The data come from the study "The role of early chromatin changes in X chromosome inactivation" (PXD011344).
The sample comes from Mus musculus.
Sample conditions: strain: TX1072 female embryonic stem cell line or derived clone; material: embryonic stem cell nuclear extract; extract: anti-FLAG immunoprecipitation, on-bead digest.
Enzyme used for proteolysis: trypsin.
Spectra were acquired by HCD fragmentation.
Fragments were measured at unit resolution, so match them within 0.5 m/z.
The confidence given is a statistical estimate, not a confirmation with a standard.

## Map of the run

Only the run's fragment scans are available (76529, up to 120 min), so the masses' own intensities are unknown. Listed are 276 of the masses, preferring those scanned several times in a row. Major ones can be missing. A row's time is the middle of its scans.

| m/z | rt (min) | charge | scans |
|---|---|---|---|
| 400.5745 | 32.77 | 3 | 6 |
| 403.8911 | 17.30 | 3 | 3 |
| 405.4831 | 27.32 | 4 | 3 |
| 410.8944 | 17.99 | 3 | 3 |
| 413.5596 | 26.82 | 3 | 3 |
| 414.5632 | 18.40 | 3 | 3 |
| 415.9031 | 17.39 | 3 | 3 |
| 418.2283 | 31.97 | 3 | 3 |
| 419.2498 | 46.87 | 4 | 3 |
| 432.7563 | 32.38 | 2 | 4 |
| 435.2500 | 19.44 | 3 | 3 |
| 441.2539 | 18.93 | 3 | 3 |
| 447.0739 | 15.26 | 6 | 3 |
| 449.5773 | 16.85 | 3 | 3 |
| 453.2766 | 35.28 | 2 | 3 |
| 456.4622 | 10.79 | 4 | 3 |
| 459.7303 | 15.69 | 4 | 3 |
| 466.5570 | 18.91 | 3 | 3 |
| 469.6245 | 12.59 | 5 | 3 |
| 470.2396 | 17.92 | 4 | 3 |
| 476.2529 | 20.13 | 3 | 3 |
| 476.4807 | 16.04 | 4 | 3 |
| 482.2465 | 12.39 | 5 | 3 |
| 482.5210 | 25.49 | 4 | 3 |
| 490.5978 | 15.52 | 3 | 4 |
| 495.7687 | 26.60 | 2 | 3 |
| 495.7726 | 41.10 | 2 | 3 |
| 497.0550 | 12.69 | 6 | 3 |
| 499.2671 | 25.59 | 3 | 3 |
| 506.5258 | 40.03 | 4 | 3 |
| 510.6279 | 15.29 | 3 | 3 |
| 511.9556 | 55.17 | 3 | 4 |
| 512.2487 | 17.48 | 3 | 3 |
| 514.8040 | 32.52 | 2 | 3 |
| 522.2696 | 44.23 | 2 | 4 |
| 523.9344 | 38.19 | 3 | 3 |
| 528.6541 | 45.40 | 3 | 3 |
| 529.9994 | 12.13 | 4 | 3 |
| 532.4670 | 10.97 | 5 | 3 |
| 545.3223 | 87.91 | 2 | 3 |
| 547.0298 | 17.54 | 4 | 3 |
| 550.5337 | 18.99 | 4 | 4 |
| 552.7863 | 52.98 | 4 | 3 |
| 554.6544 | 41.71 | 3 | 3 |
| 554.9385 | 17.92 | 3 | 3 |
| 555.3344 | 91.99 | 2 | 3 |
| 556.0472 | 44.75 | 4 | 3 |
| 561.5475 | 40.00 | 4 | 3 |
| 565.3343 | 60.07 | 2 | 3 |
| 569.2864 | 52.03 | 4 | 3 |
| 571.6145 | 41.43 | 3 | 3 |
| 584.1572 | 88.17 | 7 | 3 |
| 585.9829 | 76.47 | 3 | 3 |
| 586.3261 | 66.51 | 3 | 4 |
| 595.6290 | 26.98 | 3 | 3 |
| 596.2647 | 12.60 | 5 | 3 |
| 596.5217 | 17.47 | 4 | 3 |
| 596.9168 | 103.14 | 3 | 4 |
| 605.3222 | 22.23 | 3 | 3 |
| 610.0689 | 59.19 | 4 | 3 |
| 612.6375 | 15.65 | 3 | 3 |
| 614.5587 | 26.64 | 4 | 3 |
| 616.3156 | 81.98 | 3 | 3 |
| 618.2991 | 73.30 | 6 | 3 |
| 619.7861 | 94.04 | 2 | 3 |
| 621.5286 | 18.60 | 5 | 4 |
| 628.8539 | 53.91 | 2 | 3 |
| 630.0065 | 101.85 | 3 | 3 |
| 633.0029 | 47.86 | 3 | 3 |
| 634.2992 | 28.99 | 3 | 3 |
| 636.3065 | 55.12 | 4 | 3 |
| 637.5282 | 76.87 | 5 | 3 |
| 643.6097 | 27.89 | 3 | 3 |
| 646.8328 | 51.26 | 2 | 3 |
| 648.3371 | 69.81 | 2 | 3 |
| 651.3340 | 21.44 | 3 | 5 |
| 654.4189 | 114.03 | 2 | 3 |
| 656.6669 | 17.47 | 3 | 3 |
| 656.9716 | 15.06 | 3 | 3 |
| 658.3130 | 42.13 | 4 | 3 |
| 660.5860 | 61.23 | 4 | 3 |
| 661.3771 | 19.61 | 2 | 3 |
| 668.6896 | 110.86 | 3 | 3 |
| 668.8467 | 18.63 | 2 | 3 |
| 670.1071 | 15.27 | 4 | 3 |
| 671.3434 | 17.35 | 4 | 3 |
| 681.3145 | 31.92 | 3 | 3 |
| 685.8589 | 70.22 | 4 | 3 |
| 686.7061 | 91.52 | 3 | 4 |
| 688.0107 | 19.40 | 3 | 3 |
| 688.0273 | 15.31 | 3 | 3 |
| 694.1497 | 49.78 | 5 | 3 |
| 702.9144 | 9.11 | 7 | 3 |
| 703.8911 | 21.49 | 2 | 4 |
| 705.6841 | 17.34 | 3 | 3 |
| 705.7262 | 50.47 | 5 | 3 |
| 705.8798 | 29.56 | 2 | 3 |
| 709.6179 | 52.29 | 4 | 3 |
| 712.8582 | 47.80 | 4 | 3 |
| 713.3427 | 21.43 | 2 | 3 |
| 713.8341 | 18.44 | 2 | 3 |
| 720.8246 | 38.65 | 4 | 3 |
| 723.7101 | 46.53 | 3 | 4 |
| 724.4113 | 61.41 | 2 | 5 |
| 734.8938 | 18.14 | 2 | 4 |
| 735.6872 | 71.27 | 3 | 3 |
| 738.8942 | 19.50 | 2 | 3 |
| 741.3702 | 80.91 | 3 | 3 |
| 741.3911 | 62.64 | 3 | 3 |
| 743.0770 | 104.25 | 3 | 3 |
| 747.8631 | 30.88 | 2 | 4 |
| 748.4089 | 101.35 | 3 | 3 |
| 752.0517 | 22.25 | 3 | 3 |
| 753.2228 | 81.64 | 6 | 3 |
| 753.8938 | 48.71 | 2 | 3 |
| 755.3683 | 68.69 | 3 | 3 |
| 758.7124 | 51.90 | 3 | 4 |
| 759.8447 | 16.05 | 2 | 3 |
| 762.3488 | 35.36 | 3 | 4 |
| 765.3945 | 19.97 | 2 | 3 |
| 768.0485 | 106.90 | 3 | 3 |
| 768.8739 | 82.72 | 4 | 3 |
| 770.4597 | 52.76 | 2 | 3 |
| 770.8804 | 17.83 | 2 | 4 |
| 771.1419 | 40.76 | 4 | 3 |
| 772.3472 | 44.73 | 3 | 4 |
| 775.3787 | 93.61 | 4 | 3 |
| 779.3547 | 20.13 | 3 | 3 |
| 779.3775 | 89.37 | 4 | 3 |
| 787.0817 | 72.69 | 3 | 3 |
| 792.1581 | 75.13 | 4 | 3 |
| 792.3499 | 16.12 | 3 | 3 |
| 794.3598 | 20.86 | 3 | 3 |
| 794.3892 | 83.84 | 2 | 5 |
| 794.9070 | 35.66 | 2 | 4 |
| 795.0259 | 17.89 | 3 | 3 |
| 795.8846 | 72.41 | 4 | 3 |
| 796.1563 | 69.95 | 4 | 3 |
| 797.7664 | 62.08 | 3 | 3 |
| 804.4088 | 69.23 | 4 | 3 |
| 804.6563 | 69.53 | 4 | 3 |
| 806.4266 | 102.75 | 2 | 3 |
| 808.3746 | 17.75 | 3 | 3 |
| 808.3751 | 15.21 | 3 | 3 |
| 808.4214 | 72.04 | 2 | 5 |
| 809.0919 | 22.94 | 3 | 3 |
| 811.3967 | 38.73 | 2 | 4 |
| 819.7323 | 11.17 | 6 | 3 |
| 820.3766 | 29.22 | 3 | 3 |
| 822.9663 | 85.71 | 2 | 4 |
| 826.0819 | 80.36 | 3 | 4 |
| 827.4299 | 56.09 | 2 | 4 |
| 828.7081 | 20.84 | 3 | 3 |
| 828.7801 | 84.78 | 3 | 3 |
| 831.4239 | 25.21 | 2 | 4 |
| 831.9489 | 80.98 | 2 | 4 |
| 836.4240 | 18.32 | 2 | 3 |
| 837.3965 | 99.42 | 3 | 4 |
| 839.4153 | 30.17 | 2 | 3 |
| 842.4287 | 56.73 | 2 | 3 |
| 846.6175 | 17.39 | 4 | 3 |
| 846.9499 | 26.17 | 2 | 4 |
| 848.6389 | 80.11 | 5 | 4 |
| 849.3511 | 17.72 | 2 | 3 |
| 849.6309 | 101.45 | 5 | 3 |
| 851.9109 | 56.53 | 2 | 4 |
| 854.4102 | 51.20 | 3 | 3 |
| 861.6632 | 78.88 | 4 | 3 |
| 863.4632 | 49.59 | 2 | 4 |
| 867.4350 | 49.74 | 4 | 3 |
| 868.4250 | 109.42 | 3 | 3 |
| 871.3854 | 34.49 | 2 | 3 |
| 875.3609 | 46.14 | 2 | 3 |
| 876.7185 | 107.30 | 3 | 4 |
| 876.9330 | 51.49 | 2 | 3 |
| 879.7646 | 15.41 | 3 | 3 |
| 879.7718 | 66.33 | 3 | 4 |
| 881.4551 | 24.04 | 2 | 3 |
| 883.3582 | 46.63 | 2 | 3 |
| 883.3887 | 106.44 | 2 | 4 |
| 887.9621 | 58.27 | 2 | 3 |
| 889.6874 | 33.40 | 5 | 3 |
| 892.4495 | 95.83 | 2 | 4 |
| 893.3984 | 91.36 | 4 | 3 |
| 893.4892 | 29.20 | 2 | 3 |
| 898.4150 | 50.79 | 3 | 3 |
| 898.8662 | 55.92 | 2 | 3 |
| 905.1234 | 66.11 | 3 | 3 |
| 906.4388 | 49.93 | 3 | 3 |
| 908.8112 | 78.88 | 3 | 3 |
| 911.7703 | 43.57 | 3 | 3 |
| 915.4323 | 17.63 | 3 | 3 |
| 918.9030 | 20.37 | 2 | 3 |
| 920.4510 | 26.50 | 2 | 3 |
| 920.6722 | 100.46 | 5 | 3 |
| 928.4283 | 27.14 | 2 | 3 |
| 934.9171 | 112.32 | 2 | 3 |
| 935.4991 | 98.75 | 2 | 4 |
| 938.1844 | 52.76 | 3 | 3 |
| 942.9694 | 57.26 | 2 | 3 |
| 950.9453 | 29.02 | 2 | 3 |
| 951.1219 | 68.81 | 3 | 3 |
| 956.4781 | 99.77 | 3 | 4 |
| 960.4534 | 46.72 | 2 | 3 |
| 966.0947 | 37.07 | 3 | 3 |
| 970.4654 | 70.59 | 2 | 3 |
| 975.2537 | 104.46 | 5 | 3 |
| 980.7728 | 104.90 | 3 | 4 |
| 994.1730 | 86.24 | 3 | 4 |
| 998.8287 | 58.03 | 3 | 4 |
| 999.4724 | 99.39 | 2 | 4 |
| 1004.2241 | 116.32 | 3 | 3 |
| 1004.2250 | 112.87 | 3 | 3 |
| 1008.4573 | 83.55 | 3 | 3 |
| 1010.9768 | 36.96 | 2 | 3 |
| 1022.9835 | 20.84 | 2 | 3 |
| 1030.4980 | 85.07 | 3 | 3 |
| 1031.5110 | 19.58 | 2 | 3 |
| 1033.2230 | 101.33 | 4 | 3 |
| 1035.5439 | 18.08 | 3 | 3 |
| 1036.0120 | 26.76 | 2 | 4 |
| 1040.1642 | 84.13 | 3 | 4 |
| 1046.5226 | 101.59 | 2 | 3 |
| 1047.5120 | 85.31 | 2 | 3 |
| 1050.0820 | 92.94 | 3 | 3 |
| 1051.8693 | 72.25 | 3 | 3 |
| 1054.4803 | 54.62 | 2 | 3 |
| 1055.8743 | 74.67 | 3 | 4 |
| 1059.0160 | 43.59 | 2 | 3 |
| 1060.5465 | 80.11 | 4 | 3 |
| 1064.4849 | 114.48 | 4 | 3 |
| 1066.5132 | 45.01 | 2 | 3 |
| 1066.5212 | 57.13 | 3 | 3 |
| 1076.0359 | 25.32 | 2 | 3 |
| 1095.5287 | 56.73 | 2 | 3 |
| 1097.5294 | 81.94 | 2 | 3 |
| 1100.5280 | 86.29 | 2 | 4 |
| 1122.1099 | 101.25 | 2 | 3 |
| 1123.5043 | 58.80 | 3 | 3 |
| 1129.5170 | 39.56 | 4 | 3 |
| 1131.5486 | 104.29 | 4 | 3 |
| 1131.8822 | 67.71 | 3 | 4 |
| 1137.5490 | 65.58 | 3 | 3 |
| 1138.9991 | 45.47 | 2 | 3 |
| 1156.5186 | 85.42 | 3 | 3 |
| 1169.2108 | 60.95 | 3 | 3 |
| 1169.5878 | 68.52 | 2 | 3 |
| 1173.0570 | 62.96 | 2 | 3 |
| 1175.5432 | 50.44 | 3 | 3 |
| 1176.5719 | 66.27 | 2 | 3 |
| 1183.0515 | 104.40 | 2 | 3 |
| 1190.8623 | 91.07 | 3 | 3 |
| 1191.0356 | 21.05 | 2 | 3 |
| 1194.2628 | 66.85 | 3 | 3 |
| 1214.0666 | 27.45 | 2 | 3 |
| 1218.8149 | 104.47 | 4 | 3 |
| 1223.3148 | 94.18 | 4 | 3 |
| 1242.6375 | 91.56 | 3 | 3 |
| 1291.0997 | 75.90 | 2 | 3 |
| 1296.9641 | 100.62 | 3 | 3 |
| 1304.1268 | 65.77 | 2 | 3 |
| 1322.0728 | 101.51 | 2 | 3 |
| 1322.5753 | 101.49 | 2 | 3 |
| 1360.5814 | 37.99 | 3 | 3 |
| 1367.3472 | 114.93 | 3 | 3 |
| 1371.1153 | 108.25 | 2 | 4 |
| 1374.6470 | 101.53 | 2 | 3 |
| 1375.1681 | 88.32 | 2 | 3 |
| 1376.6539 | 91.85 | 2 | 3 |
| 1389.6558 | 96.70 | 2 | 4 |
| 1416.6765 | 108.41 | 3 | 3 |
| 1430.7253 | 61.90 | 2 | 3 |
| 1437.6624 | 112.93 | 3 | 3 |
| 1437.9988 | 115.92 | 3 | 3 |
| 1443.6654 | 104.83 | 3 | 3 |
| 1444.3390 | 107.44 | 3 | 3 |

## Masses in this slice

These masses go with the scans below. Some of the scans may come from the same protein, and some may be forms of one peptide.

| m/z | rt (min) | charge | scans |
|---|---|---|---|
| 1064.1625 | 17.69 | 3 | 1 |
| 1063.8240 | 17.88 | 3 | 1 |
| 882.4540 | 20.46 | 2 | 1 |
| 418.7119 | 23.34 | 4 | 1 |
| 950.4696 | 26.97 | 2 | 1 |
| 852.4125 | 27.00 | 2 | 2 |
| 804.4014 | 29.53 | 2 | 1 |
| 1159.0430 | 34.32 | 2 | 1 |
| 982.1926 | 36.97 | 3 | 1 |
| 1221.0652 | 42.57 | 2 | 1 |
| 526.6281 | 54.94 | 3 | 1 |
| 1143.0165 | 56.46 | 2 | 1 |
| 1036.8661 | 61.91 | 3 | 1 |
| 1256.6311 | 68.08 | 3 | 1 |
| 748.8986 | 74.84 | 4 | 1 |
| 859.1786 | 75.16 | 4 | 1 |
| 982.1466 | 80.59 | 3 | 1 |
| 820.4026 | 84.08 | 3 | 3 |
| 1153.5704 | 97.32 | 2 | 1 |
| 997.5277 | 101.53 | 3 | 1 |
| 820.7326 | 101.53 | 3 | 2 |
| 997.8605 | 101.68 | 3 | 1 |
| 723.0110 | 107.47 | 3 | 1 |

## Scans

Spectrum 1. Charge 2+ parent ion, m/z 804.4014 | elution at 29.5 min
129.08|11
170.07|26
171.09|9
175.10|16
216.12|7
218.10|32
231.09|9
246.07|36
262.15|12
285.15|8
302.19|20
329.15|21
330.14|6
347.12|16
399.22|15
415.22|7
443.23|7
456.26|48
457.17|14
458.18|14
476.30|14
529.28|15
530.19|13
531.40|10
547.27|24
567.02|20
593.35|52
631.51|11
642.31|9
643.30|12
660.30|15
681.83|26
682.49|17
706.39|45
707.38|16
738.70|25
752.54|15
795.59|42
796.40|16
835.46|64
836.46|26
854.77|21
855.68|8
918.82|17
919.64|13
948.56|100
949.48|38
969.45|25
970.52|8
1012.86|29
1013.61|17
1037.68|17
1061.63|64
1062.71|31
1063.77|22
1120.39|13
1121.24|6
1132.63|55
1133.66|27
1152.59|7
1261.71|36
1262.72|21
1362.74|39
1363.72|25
Fragment ions: 175.10 = y1; 262.15 = y2; 399.22 = y3; 456.26 = y4; 593.35 = y5; 706.39 = y6; 835.46 = y7; 948.56 = y8; 1061.63 = y9; 1132.63 = y10; 567.02 = y10^2; 1261.71 = y11; 631.51 = y11^2; 1362.74 = y12; 681.83 = y12^2; 246.07 = b2; 347.12 = b3; 476.30 = b4; 547.27 = b5; 660.30 = b6; 1152.59 = b10; 329.15 = b3-H2O; 458.18 = b4-H2O; 529.28 = b5-H2O; 642.31 = b6-H2O; 643.30 = b6-NH3; 218.10 = a2; 795.59 = p-H2O^2; 457.17 = y4 13C; 707.38 = y6 13C; 836.46 = y7 13C; 949.48 = y8 13C; 1062.71 = y9 13C; 1133.66 = y10 13C; 1262.72 = y11 13C; 1363.72 = y12 13C
Candidate peptides:
- NMTEALLELHGHSR (very high)
From: Coronin-2B (Coro2b, Q8BH44)

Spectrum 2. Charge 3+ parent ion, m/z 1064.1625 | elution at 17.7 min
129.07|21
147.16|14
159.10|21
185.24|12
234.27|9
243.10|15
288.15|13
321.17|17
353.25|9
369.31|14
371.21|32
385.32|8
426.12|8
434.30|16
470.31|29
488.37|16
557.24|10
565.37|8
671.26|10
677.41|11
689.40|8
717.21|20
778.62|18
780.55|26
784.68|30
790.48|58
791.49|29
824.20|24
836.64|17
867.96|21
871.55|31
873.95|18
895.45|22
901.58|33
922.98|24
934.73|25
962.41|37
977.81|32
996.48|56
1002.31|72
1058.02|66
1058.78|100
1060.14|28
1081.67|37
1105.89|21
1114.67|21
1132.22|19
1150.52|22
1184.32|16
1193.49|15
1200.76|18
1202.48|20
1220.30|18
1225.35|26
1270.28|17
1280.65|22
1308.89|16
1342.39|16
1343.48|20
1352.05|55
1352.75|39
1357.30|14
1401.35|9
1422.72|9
Fragment ions: 147.16 = y1; 234.27 = y2; 321.17 = y3; 434.30 = y4; 565.37 = y5; 790.48 = y7; 962.41 = y9; 1422.72 = y13; 780.55 = y14^2; 824.20 = y15^2; 1081.67 = y20^2; 1150.52 = y21^2; 1193.49 = y22^2; 1352.05 = y25^2; 901.58 = y25^3; 1401.35 = y26^2; 934.73 = y26^3; 288.15 = b3; 488.37 = b5; 1114.67 = b21^2; 1200.76 = b23^2; 129.07 = y1-H2O; 371.21 = b4-H2O; 470.31 = b5-H2O; 557.24 = b6-H2O; 159.10 = a2; 1058.02 = p-H2O^3; 791.49 = y7 13C
Candidate peptides:
- SVTTVSTQSHNQSSVSHEDTDTAPQMLSSK at M+1 (very high)
From: Breast cancer type 2 susceptibility protein homolog (Brca2, P97929)

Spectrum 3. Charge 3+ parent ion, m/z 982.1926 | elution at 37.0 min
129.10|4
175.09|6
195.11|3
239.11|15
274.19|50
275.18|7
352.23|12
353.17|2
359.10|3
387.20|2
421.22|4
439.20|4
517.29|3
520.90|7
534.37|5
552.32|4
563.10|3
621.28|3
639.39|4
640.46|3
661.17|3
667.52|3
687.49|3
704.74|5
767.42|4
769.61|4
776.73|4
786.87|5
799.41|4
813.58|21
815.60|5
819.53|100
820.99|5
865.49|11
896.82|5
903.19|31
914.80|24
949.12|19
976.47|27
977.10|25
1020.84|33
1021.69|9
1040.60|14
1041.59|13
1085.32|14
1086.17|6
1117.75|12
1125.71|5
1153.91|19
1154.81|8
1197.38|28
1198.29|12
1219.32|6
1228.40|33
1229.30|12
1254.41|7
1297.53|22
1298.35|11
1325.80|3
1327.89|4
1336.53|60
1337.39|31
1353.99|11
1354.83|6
Fragment ions: 175.09 = y1; 359.10 = y3; 517.29 = y5; 687.49 = y7; 815.60 = y8; 1040.60 = y10; 520.90 = y10^2; 1153.91 = y11; 1125.71 = b10; 976.47 = p-H2O^3; 1154.81 = y11 13C
Candidate peptides:
- KAALQQKEN[+0.9840]LPVSPDGNLPQQAVSAPSR (very low)
- KAALQQKENLPVSPDGN[+0.9840]LPQQAVSAPSR (very low)
- KAALQQ[+0.9840]KENLPVSPDGNLPQQAVSAPSR (very low)
- KAALQ[+0.9840]QKENLPVSPDGNLPQQAVSAPSR (very low)
From: Apoptosis-stimulating of p53 protein 2 (Tp53bp2, Q8CG79), if the peptide is right

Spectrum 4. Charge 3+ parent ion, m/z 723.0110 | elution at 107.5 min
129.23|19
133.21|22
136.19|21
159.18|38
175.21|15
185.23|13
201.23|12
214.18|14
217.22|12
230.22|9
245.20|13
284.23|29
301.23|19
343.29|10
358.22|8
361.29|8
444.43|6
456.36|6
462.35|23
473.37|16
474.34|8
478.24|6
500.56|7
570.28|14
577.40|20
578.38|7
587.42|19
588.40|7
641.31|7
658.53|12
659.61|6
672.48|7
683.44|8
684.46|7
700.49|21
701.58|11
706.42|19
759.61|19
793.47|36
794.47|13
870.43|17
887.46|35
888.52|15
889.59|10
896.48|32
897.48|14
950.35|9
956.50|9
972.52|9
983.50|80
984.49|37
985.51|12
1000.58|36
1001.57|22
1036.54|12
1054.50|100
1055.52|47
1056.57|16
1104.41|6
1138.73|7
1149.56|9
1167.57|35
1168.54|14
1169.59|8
Fragment ions: 175.21 = y1; 361.29 = y3; 462.35 = y4; 577.40 = y5; 706.42 = y6; 793.47 = y7; 896.48 = y8; 983.50 = y9; 1054.50 = y10; 1167.57 = y11; 301.23 = b2; 658.53 = b5; 887.46 = b7; 1000.58 = b8; 343.29 = y3-H2O; 1036.54 = y10-H2O; 1149.56 = y11-H2O; 284.23 = b2-NH3; 870.43 = b7-NH3; 159.18 = immonium W; 578.38 = y5 13C; 659.61 = b5 13C; 794.47 = y7 13C; 888.52 = b7 13C; 897.48 = y8 13C; 984.49 = y9 13C; 1001.57 = b8 13C; 1055.52 = y10 13C; 1168.54 = y11 13C
Candidate peptides:
- WNPFIDNIIASCSEDTSVR (very high)
From: Coronin-2B (Coro2b, Q8BH44)

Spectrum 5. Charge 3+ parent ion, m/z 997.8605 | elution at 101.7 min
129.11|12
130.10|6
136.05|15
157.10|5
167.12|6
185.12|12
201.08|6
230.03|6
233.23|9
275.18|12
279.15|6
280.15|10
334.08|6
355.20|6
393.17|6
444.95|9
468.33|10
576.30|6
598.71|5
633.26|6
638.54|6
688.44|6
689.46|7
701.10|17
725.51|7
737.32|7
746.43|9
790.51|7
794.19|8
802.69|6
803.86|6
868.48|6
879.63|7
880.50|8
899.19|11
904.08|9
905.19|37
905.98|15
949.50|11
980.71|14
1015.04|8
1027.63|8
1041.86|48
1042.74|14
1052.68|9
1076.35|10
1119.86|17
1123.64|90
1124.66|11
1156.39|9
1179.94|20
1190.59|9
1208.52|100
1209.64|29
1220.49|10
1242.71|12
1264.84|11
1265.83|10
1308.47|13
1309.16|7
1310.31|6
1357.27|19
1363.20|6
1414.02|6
Fragment ions: 275.18 = y2; 899.19 = y16^2; 1041.86 = y19^2; 1179.94 = y21^2; 1208.52 = y22^2; 1264.84 = y23^2; 1308.47 = y24^2; 905.19 = y25^3; 279.15 = b2; 576.30 = b5; 633.26 = b6; 746.43 = b7; 802.69 = b14^2; 1015.04 = b18^2; 129.11 = y1-H2O; 790.51 = y7-H2O; 136.05 = immonium Y
Candidate peptides:
- YDPSIGIYGLDFYVVLGRPGFSIADKK at M+1 (low)
From: Large ribosomal subunit protein uL5 (Rpl11, Q9CXW4), if the peptide is right

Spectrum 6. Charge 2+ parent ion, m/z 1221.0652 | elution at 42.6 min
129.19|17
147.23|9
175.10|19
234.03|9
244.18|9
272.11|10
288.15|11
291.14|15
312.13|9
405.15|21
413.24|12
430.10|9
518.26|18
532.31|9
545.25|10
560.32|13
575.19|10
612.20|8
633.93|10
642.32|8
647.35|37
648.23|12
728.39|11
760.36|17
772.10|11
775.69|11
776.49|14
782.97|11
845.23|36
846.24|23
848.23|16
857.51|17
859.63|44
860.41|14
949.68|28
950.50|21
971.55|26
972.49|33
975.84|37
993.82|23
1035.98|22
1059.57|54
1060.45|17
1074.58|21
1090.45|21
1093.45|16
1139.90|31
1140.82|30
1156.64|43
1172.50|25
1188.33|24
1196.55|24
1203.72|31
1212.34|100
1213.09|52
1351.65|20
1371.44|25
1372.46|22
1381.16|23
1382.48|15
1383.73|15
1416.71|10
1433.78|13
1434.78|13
Fragment ions: 147.23 = y1; 234.03 = y2; 291.14 = y3; 405.15 = y4; 518.26 = y5; 776.49 = y7; 1090.45 = y10; 1382.48 = y12; 413.24 = b3; 560.32 = b4; 857.51 = b7; 1059.57 = b9; 1351.65 = b11; 532.31 = a4; 129.19 = a1 or y1-H2O; 647.35 = y6 or b5; 1212.34 = p-H2O^2; 1060.45 = b9 13C
Candidate peptides:
- RQQFSPLSDYEGQEEELNGSK (very high)
From: Protein TASOR (Tasor, Q69ZR9)

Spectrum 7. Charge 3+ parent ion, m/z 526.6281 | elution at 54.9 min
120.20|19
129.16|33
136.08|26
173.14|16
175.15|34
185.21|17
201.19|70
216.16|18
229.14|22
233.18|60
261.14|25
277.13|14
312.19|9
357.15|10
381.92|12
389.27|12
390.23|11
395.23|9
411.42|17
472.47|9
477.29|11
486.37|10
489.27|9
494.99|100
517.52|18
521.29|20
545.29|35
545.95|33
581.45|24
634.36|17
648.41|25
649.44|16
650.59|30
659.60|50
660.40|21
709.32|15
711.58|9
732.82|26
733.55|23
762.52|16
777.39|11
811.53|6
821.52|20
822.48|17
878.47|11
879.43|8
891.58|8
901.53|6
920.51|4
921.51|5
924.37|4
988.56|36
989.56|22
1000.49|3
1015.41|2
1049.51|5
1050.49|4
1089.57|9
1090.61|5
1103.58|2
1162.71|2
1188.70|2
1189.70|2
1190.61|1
Fragment ions: 175.15 = y1; 521.29 = y4; 634.36 = y5; 762.52 = y6; 381.92 = y6^2; 891.58 = y7; 988.56 = y8; 494.99 = y8^2; 1089.57 = y9; 545.29 = y9^2; 1188.70 = y10; 659.60 = y11^2; 732.82 = y12^2; 261.14 = b2; 489.27 = b4; 229.14 = y2-NH3; 650.59 = y11-H2O^2; 233.18 = a2; 120.20 = immonium F; 989.56 = y8 13C; 1090.61 = y9 13C
Candidate peptides:
- LFEVTPEKIQFAR (very high)
From: U3 small nucleolar RNA-associated protein 4 homolog (Utp4, Q8R2N2)

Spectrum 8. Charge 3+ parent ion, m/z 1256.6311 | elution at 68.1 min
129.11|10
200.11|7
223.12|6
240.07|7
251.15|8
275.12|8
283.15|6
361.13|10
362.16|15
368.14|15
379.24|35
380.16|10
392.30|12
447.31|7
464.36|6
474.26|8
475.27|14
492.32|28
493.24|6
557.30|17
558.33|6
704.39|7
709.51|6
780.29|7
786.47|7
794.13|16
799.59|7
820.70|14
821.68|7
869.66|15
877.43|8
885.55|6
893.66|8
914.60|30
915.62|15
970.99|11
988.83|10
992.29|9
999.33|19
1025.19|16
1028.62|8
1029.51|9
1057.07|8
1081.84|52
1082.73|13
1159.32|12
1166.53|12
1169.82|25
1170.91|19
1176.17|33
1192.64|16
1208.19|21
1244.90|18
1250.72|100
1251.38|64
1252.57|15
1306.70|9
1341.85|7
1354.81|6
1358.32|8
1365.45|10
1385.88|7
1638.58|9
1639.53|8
Fragment ions: 275.12 = y3; 704.39 = y8; 914.60 = y10; 1354.81 = y14; 999.33 = y20^2; 1057.07 = y21^2; 1192.64 = y24^2; 1176.17 = y34^3; 379.24 = b3; 492.32 = b4; 129.11 = y1-H2O; 200.11 = y2-H2O; 799.59 = y9-H2O; 361.13 = b3-H2O; 362.16 = b3-NH3; 474.26 = b4-H2O; 475.27 = b4-NH3; 464.36 = a4; 1250.72 = p-H2O^3; 380.16 = b3 13C; 493.24 = b4 13C; 915.62 = y10 13C
Candidate peptides:
- QIHLPYFGQTAQSPSDMKPDGN[+0.9840]AQQLPIAATSVGAK (very low)
- QIHLPYFGQ[+0.9840]TAQSPSDMKPDGNAQQLPIAATSVGAK (very low)
- QIHLPYFGQTAQSPSDMKPDGNAQQ[+0.9840]LPIAATSVGAK (very low)
- QIHLPYFGQTAQSPSDMKPDGNAQ[+0.9840]QLPIAATSVGAK (very low)
From: Apoptosis-stimulating of p53 protein 2 (Tp53bp2, Q8CG79), if the peptide is right

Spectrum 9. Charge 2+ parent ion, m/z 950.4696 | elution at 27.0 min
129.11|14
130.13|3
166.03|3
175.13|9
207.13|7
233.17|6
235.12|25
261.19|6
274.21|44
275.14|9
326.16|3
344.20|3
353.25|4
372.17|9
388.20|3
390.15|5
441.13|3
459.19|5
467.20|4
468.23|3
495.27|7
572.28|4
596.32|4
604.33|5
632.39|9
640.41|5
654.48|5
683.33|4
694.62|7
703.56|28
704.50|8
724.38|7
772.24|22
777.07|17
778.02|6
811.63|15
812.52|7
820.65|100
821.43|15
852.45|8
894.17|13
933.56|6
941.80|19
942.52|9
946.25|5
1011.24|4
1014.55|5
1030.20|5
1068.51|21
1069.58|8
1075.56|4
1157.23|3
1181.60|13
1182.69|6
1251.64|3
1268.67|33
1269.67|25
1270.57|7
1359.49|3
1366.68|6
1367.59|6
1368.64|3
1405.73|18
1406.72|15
Fragment ions: 175.13 = y1; 274.21 = y2; 852.45 = y7; 1068.51 = y9; 1181.60 = y10; 1268.67 = y11; 1405.73 = y12; 703.56 = y12^2; 772.24 = y13^2; 820.65 = y14^2; 894.17 = y15^2; 261.19 = b2; 495.27 = b4; 632.39 = b5; 372.17 = y3-NH3; 1251.64 = y11-NH3; 811.63 = y14-H2O^2; 233.17 = a2; 467.20 = a4; 604.33 = a5; 941.80 = p-H2O^2; 1069.58 = y9 13C; 1182.69 = y10 13C; 1269.67 = y11 13C; 1406.72 = y12 13C
Candidate peptides:
- IFPHHSISESVNYDVR (very high)
From: Nuclear pore complex protein Nup133 (Nup133, Q8R0G9)

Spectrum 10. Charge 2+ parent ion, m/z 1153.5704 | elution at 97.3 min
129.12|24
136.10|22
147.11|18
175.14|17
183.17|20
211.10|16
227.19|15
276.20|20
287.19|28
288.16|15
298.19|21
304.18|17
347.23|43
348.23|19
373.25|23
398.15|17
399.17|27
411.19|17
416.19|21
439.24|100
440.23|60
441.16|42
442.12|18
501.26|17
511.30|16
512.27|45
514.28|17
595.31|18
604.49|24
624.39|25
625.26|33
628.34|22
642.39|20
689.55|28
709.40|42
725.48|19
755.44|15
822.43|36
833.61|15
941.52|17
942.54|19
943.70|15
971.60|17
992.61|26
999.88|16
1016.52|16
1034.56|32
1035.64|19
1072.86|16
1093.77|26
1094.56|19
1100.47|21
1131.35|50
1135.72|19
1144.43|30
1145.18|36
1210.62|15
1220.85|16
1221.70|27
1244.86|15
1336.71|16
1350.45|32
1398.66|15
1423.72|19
Fragment ions: 147.11 = y1; 595.31 = y4; 709.40 = y5; 822.43 = y6; 992.61 = y8; 1221.70 = y10; 1336.71 = y11; 1423.72 = y12; 287.19 = b3; 416.19 = b4; 642.39 = b6; 755.44 = b7; 129.12 = y1-H2O; 276.20 = y2-H2O; 398.15 = b4-H2O; 399.17 = b4-NH3; 511.30 = b5-H2O; 512.27 = b5-NH3; 624.39 = b6-H2O; 501.26 = a5; 942.54 = a9
Candidate peptides:
- QGTELLIQSDNDAVINDWFK (very high)
From: Rho GTPase-activating protein 12 (Arhgap12, Q8C0D4)

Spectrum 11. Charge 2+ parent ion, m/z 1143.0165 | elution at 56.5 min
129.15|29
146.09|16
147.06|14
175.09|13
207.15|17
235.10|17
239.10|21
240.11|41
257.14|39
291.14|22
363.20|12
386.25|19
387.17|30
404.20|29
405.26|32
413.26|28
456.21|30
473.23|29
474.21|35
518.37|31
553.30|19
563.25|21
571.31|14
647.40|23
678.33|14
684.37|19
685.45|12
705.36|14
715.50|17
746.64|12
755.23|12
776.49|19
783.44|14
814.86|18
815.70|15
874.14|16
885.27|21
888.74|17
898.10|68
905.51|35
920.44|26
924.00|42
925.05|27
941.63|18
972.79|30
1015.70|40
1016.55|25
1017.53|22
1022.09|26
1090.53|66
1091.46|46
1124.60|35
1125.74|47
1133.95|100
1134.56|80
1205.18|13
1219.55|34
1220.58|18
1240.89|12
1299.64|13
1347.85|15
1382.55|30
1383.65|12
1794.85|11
Against scan 6, this peptide measures about 156.10 Da lighter. Recurring here: that scan's y3, y4, y5, y7, y10 and y12. Shifted by that mass: that scan's b3 to 257.14 (b2 here), b4 to 404.20 (b3 here).
Fragment ions: 291.14 = y3; 405.26 = y4; 518.37 = y5; 647.40 = y6; 776.49 = y7; 905.51 = y8; 1090.53 = y10; 1219.55 = y11; 1382.55 = y12; 1794.85 = y16; 898.10 = y16^2; 941.63 = y17^2; 257.14 = b2; 404.20 = b3; 129.15 = y1-H2O; 239.10 = b2-H2O; 240.11 = b2-NH3; 386.25 = b3-H2O; 387.17 = b3-NH3; 473.23 = b4-H2O; 474.21 = b4-NH3; 571.31 = b5-NH3; 684.37 = b6-NH3; 1133.95 = p-H2O^2; 1091.46 = y10 13C; 1220.58 = y11 13C; 1383.65 = y12 13C
Candidate peptides:
- QQFSPLSDYEGQEEELNGSK (very high)
From: Protein TASOR (Tasor, Q69ZR9)

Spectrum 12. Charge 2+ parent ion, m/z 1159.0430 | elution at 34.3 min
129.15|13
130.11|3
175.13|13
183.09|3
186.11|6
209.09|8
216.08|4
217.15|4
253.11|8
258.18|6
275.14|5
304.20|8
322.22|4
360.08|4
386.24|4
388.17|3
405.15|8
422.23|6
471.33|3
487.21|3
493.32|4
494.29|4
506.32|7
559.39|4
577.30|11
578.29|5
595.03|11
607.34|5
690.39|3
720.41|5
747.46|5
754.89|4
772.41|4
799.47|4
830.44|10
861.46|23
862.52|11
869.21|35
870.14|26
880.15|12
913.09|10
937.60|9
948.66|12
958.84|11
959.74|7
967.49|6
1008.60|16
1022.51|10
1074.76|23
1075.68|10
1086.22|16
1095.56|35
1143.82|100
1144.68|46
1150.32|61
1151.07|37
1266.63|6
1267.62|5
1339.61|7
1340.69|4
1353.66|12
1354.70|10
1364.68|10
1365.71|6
Fragment ions: 275.14 = y2; 422.23 = y3; 493.32 = y4; 607.34 = y5; 720.41 = y6; 880.15 = y15^2; 937.60 = y16^2; 559.39 = b5; 830.44 = b7; 967.49 = b8; 1339.61 = b12; 913.09 = b16^2; 948.66 = b17^2; 1086.22 = b19^2; 129.15 = y1-H2O; 258.18 = y2-NH3; 405.15 = y3-NH3; 183.09 = b2-H2O; 1150.32 = p-H2O^2; 1340.69 = b12 13C
Candidate peptides:
- LSDQDRDHGLSDEELNAFQK (very high)
From: Mitochondrial Rho GTPase 2 (Rhot2, Q8JZN7)

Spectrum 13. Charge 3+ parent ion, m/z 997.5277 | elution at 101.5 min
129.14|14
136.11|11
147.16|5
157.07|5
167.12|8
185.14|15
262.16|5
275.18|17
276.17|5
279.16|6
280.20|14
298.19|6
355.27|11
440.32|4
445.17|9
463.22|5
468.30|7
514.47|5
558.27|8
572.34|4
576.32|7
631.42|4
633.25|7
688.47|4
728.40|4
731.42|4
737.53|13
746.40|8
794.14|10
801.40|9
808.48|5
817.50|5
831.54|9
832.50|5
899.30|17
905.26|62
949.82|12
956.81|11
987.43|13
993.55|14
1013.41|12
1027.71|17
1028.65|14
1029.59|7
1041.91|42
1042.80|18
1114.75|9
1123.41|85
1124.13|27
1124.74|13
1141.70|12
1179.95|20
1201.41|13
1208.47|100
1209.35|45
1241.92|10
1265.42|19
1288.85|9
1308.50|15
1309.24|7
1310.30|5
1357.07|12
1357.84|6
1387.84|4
Fragment ions: 147.16 = y1; 275.18 = y2; 808.48 = y7; 1288.85 = y12; 1387.84 = y13; 899.30 = y16^2; 956.81 = y17^2; 1013.41 = y18^2; 1041.91 = y19^2; 1123.41 = y20^2; 1179.95 = y21^2; 1208.47 = y22^2; 1308.50 = y24^2; 1357.07 = y25^2; 905.26 = y25^3; 279.16 = b2; 463.22 = b4; 576.32 = b5; 633.25 = b6; 746.40 = b7; 129.14 = y1-H2O; 445.17 = b4-H2O; 558.27 = b5-H2O; 728.40 = b7-H2O; 136.11 = immonium Y
Candidate peptides:
- YDPSIGIYGLDFYVVLGRPGFSIADKK (very high)
From: Large ribosomal subunit protein uL5 (Rpl11, Q9CXW4)

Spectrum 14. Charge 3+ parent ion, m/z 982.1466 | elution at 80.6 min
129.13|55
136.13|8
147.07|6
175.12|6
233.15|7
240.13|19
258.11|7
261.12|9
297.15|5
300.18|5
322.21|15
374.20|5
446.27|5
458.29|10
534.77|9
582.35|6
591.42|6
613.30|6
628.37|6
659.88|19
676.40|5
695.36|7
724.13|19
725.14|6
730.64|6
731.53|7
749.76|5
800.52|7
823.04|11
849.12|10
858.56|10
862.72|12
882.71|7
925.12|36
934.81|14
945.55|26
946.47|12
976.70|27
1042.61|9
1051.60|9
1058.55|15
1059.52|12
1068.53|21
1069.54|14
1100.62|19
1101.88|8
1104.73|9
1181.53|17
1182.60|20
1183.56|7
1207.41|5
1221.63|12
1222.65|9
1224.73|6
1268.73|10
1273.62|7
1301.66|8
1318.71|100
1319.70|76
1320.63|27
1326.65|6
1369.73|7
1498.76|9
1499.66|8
Fragment ions: 175.12 = y1; 322.21 = y2; 582.35 = y4; 695.36 = y5; 858.56 = y6; 945.55 = y7; 1058.55 = y8; 1221.63 = y9; 1318.71 = y10; 659.88 = y10^2; 882.71 = y14^2; 925.12 = y22^3; 613.30 = b6; 1068.53 = b9; 534.77 = b9^2; 1181.53 = b10; 591.42 = b10^2; 1268.73 = b11; 1369.73 = b12; 1498.76 = b13; 749.76 = b13^2; 862.72 = b15^2; 676.40 = b12-H2O^2; 724.13 = y11^2 or y17^3; 136.13 = immonium Y; 946.47 = y7 13C; 1059.52 = y8 13C; 1069.54 = b9 13C; 1222.65 = y9 13C; 1319.70 = y10 13C; 1499.66 = b13 13C
Candidate peptides:
- GDGNIRYYEISTEKPYLSYLMEFR (very high)
From: Coronin-2B (Coro2b, Q8BH44)

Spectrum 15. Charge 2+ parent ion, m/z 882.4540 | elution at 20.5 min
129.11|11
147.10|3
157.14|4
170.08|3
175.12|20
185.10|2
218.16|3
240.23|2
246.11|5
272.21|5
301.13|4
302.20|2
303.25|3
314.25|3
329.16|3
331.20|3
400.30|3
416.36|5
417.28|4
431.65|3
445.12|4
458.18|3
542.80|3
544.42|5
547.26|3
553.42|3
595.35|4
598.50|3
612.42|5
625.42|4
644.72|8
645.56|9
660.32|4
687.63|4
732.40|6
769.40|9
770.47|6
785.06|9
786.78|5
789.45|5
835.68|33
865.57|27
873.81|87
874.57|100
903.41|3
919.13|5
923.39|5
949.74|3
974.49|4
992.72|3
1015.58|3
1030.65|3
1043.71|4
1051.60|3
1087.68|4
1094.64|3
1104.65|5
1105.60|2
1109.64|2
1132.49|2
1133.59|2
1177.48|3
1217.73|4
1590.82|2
Relative to scan 1, the neutral mass is about 156.11 Da heavier. Recurring here: scan 1's b2, b5, b6 and y1. Shifted by that mass: that scan's y4 to 612.42 (y5 here), y8 to 1104.65 (y9 here), y9 to 1217.73 (y10 here).
Fragment ions: 175.12 = y1; 331.20 = y2; 612.42 = y5; 1104.65 = y9; 1217.73 = y10; 246.11 = b2; 547.26 = b5; 660.32 = b6; 1015.58 = b9; 157.14 = y1-H2O; 314.25 = y2-NH3; 400.30 = y3-H2O; 595.35 = y5-NH3; 732.40 = y6-NH3; 974.49 = y8-NH3; 1087.68 = y9-NH3; 329.16 = b3-H2O; 458.18 = b4-H2O; 218.16 = a2; 873.81 = p-H2O^2; 1105.60 = y9 13C
Candidate peptides:
- NMTEALLELHGHSRR (very high)
From: Coronin-2B (Coro2b, Q8BH44)

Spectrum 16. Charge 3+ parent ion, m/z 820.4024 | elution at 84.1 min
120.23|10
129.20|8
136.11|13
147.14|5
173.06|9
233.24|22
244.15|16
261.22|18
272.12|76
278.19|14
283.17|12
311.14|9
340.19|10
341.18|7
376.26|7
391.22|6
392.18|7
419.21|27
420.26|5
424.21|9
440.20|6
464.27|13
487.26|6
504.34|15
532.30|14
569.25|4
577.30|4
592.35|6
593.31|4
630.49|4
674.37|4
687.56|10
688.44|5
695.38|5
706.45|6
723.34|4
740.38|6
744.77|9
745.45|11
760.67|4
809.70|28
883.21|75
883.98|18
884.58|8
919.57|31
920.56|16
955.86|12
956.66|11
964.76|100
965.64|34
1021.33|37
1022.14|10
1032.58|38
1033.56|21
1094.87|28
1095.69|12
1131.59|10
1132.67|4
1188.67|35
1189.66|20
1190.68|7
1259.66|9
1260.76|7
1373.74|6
Fragment ions: 147.14 = y1; 278.19 = y2; 464.27 = y4; 592.35 = y5; 706.45 = y6; 919.57 = y8; 1032.58 = y9; 1131.59 = y10; 1188.67 = y11; 1259.66 = y12; 630.49 = y12^2; 1373.74 = y13; 687.56 = y13^2; 744.77 = y14^2; 809.70 = y15^2; 883.21 = y16^2; 964.76 = y17^2; 1021.33 = y18^2; 1094.87 = y19^2; 173.06 = b2; 272.12 = b3; 419.21 = b4; 532.30 = b5; 695.38 = b6; 129.20 = y1-H2O; 261.22 = y2-NH3; 244.15 = a3; 504.34 = a5; 120.23 = immonium F; 136.11 = immonium Y; 420.26 = b4 13C; 920.56 = y8 13C; 1033.56 = y9 13C; 1132.67 = y10 13C; 1189.66 = y11 13C; 1260.76 = y12 13C
Candidate peptides:
- DGVFLYFEDNAGVIVNNKGEMK (very high)
From: Large ribosomal subunit protein uL14 (Rpl23, P62830)

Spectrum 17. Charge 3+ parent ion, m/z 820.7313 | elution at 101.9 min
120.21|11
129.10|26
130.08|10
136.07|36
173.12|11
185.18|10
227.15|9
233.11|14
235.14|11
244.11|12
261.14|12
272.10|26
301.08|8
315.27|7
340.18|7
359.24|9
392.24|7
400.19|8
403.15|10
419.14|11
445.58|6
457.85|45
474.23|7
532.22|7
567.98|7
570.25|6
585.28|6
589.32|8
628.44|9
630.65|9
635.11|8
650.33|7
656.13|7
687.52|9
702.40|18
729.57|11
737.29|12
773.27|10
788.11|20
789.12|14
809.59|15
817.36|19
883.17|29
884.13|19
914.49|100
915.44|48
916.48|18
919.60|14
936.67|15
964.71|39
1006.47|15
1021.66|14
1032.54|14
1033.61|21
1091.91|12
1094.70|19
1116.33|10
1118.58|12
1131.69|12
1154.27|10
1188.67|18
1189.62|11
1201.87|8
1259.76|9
Relative to scan 16, the neutral mass is about 0.99 Da heavier. Recurring here: scan 16's y8, y9, y10, y11, y12, y12^2, y17^2 and y18^2.
Fragment ions: 919.60 = y8; 1032.54 = y9; 1131.69 = y10; 1188.67 = y11; 1259.76 = y12; 630.65 = y12^2; 964.71 = y17^2; 1021.66 = y18^2; 173.12 = b2; 272.10 = b3; 419.14 = b4; 532.22 = b5; 1091.91 = b20^2; 129.10 = y1-H2O; 261.14 = y2-NH3; 244.11 = a3; 120.21 = immonium F; 136.07 = immonium Y; 1189.62 = y11 13C
Candidate peptides:
- DGVFLYFEDN[+0.9840]AGVIVNNKGEMK (moderate)
From: Large ribosomal subunit protein uL14 (Rpl23, P62830), if the peptide is right

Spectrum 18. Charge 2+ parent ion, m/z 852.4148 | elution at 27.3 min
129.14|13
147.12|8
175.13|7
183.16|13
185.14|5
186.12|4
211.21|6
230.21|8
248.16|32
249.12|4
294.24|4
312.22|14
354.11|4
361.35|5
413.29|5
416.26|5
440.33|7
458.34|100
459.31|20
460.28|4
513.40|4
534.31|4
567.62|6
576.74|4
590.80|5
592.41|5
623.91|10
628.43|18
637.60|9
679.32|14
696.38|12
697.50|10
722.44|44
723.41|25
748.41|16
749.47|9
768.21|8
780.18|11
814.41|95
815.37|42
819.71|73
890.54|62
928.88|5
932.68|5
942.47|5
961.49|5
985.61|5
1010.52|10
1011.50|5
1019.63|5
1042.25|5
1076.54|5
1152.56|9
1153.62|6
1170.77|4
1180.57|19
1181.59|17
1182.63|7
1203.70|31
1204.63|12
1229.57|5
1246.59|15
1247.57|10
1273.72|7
Fragment ions: 147.12 = y1; 248.16 = y2; 361.35 = y3; 458.34 = y4; 628.43 = y6; 890.54 = y8; 513.40 = y9^2; 413.29 = b4; 679.32 = b6; 814.41 = b7; 961.49 = b8; 1076.54 = b9; 1246.59 = b11; 623.91 = b11^2; 129.14 = y1-H2O; 230.21 = y2-H2O; 440.33 = y4-H2O; 1273.72 = y11-H2O; 1229.57 = b11-NH3; 459.31 = y4 13C; 815.37 = b7 13C; 1247.57 = b11 13C
Candidate peptides:
- AANREHC[+31.9898]FDGIPITK (high)
From: Coronin-2B (Coro2b, Q8BH44)

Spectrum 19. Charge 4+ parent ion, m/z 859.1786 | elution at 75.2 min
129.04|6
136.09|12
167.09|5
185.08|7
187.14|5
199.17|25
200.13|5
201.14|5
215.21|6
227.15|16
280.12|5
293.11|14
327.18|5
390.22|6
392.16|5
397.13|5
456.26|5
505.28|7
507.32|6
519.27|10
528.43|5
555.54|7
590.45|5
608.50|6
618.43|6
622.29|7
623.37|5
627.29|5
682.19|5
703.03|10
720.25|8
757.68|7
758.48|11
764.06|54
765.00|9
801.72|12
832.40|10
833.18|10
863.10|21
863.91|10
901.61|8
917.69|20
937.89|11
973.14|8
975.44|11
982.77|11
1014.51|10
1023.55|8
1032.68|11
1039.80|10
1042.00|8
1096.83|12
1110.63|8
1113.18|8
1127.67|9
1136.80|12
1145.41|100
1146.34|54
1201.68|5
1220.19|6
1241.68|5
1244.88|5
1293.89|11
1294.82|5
Fragment ions: 392.16 = y7^2; 1127.67 = y11; 1241.68 = y12; 832.40 = y16^2; 917.69 = y18^2; 1039.80 = y20^2; 764.06 = y22^3; 1201.68 = y23^2; 801.72 = y23^3; 1293.89 = y25^2; 863.10 = y25^3; 227.15 = b2; 390.22 = b3; 519.27 = b4; 618.43 = b5; 1032.68 = b9; 129.04 = y1-H2O; 1110.63 = y11-NH3; 1014.51 = b9-H2O; 199.17 = a2; 1145.41 = b10 or y22^2; 136.09 = immonium Y
Candidate peptides:
- IIYEVDDPSLPNDEGITALHNAVCAGHTEIVK (very high)
From: Apoptosis-stimulating of p53 protein 2 (Tp53bp2, Q8CG79)

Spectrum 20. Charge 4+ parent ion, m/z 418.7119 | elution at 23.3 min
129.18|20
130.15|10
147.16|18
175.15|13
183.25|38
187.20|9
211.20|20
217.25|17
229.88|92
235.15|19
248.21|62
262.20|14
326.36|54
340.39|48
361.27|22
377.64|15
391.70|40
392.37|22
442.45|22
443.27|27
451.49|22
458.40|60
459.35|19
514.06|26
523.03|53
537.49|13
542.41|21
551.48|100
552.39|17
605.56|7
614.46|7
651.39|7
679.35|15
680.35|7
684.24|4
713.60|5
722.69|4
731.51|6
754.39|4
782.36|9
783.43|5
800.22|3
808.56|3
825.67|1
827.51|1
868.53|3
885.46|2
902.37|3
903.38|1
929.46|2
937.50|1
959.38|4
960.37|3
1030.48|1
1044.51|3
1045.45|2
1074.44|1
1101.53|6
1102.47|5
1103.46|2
Relative to scan 18, the neutral mass is about 32.00 Da lighter. Shared peaks include scan 18's b6, y1, y2, y3 and y4. Moved by the same mass: that scan's b7 to 782.36, b8 to 929.46, b9 to 1044.51.
Fragment ions: 147.16 = y1; 248.21 = y2; 361.27 = y3; 458.40 = y4; 229.88 = y4^2; 377.64 = y10^3; 679.35 = b6; 340.39 = b6^2; 782.36 = b7; 391.70 = b7^2; 929.46 = b8; 1044.51 = b9; 523.03 = b9^2; 1101.53 = b10; 551.48 = b10^2; 651.39 = a6; 129.18 = y1-H2O or b3^2; 542.41 = b5 or b10-H2O^2; 459.35 = y4 13C; 680.35 = b6 13C; 783.43 = b7 13C; 1045.45 = b9 13C; 1102.47 = b10 13C
Candidate peptides:
- AANREHCFDGIPITK (very high)
From: Coronin-2B (Coro2b, Q8BH44)

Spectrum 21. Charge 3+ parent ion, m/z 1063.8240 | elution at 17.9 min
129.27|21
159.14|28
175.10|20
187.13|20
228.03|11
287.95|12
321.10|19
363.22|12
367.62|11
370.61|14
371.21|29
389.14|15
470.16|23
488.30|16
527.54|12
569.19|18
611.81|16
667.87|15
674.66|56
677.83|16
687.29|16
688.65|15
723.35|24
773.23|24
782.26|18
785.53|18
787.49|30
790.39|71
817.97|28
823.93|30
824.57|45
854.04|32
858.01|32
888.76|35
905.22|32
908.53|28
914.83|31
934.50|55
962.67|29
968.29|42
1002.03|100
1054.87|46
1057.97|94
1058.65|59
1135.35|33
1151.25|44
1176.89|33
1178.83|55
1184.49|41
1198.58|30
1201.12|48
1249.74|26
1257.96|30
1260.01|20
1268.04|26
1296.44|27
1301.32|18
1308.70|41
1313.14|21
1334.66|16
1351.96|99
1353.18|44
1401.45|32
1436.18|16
Fragment ions: 321.10 = y3; 790.39 = y7; 962.67 = y9; 1178.83 = y11; 823.93 = y15^2; 611.81 = y17^3; 1257.96 = y23^2; 1351.96 = y25^2; 1401.45 = y26^2; 934.50 = y26^3; 968.29 = y27^3; 1002.03 = y28^3; 187.13 = b2; 389.14 = b4; 488.30 = b5; 1313.14 = b25^2; 371.21 = b4-H2O; 470.16 = b5-H2O; 787.49 = b8-NH3; 159.14 = a2; 1057.97 = p-H2O^3
Candidate peptides:
- SVTTVSTQSHNQSSVSHEDTDTAPQMLSSK (high)
From: Breast cancer type 2 susceptibility protein homolog (Brca2, P97929)

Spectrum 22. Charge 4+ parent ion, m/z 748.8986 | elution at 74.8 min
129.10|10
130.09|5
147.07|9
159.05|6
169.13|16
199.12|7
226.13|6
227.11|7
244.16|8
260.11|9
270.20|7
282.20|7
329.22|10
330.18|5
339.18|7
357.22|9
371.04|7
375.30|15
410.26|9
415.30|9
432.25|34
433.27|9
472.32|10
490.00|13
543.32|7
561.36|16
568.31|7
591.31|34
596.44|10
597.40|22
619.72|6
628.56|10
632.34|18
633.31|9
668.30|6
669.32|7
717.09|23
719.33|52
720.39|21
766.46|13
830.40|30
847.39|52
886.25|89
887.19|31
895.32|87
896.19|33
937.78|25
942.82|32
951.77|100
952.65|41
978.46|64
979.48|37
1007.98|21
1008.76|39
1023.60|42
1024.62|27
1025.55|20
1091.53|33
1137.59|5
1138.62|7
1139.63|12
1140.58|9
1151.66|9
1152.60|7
Fragment ions: 147.07 = y1; 375.30 = y3; 432.25 = y4; 561.36 = y5; 632.34 = y6; 719.33 = y7; 847.39 = y8; 978.46 = y9; 490.00 = y9^2; 1091.53 = y10; 472.32 = b4; 1023.60 = b9; 1151.66 = b10; 717.09 = b13^2; 895.32 = b17^2; 597.40 = b17^3; 951.77 = b18^2; 1007.98 = b19^2; 1137.59 = b21^2; 129.10 = y1-H2O; 260.11 = y2-H2O; 357.22 = y3-H2O; 543.32 = y5-H2O; 830.40 = y8-NH3; 415.30 = y4-NH3 or y8-H2O^2; 433.27 = y4 13C; 633.31 = y6 13C; 720.39 = y7 13C; 979.48 = y9 13C; 1024.62 = b9 13C; 1152.60 = b10 13C
Candidate peptides:
- MPSRPELLVKPALPDGSLLMQSAEGPMK (very high)
From: Apoptosis-stimulating of p53 protein 2 (Tp53bp2, Q8CG79)

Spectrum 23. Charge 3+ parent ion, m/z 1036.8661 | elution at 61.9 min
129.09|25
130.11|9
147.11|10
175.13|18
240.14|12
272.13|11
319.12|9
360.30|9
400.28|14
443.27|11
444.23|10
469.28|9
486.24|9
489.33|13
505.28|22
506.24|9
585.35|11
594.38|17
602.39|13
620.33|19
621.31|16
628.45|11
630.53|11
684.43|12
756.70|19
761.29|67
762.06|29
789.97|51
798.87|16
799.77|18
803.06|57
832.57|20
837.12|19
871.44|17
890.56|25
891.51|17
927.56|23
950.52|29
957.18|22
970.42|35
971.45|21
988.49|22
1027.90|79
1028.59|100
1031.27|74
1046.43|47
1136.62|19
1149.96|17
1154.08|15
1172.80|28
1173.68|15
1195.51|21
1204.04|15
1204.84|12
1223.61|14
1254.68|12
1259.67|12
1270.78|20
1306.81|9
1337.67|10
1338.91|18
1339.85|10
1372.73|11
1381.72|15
Fragment ions: 147.11 = y1; 489.33 = y5; 602.39 = y6; 1381.72 = y12; 798.87 = y14^2; 970.42 = y17^2; 1027.90 = y18^2; 1338.91 = y23^2; 756.70 = b13^2; 799.77 = b14^2; 957.18 = b16^2; 129.09 = y1-H2O; 789.97 = y14-H2O^2; 1254.68 = a11; 585.35 = b10^2 or y6-NH3; 684.43 = b6 or y7-NH3; 803.06 = b20^3 or y21-H2O^3
Candidate peptides:
- FAVNHDEKLDLNDSKWEDIHVITGALK at M+1 (high)
From: Rho GTPase-activating protein 12 (Arhgap12, Q8C0D4)

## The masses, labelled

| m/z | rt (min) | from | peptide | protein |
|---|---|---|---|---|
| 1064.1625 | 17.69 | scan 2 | SVTTVSTQSHNQSSVSHEDTDTAPQMLSSK at M+1 | Brca2 |
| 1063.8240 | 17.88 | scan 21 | SVTTVSTQSHNQSSVSHEDTDTAPQMLSSK | Brca2 |
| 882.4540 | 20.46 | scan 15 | NMTEALLELHGHSRR | Coro2b |
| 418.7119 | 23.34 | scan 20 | AANREHCFDGIPITK | Coro2b |
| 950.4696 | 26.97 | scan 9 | IFPHHSISESVNYDVR | Nup133 |
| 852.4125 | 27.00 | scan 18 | AANREHC[+31.9898]FDGIPITK | Coro2b |
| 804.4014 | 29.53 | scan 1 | NMTEALLELHGHSR | Coro2b |
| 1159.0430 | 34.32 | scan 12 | LSDQDRDHGLSDEELNAFQK | Rhot2 |
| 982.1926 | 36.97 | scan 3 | KAALQQKEN[+0.9840]LPVSPDGNLPQQAVSAPSR (only a guess) | Tp53bp2, if the peptide is right |
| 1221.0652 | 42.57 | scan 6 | RQQFSPLSDYEGQEEELNGSK | Tasor |
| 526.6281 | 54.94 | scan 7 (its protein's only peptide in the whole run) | LFEVTPEKIQFAR | Utp4 (rests on one peptide) |
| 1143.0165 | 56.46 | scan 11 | QQFSPLSDYEGQEEELNGSK | Tasor |
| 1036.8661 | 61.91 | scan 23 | FAVNHDEKLDLNDSKWEDIHVITGALK at M+1 | Arhgap12 |
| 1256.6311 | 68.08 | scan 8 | QIHLPYFGQTAQSPSDMKPDGN[+0.9840]AQQLPIAATSVGAK (only a guess) | Tp53bp2, if the peptide is right |
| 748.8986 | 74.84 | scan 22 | MPSRPELLVKPALPDGSLLMQSAEGPMK | Tp53bp2 |
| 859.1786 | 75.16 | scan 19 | IIYEVDDPSLPNDEGITALHNAVCAGHTEIVK | Tp53bp2 |
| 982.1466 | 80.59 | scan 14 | GDGNIRYYEISTEKPYLSYLMEFR | Coro2b |
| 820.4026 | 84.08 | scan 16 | DGVFLYFEDNAGVIVNNKGEMK | Rpl23 |
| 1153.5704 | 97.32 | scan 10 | QGTELLIQSDNDAVINDWFK | Arhgap12 |
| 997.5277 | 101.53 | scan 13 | YDPSIGIYGLDFYVVLGRPGFSIADKK | Rpl11 |
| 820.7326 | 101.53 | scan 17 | DGVFLYFEDN[+0.9840]AGVIVNNKGEMK (uncertain) | Rpl23, if the peptide is right |
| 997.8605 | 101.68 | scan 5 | YDPSIGIYGLDFYVVLGRPGFSIADKK at M+1 (uncertain) | Rpl11, if the peptide is right |
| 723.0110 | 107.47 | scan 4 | WNPFIDNIIASCSEDTSVR | Coro2b |

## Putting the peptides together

- Scans 1, 4, 14, 15, 18 and 20: 5 peptides of Coronin-2B (Coro2b, Q8BH44). These scans cover residues 24-38, 95-113, 125-139 and 291-314 of its 480 residues.
- Scans 6 and 11: 2 peptides of Protein TASOR (Tasor, Q69ZR9). These scans cover residues 624-644 of its 1610 residues.
- Scans 10 and 23: 2 peptides of Rho GTPase-activating protein 12 (Arhgap12, Q8C0D4). These scans cover residues 541-560 and 697-723 of its 838 residues.
- Scans 19 and 22: 2 peptides of Apoptosis-stimulating of p53 protein 2 (Tp53bp2, Q8CG79). These scans cover residues 359-386 and 945-976 of its 1128 residues. Scans 3 and 8 may belong here too.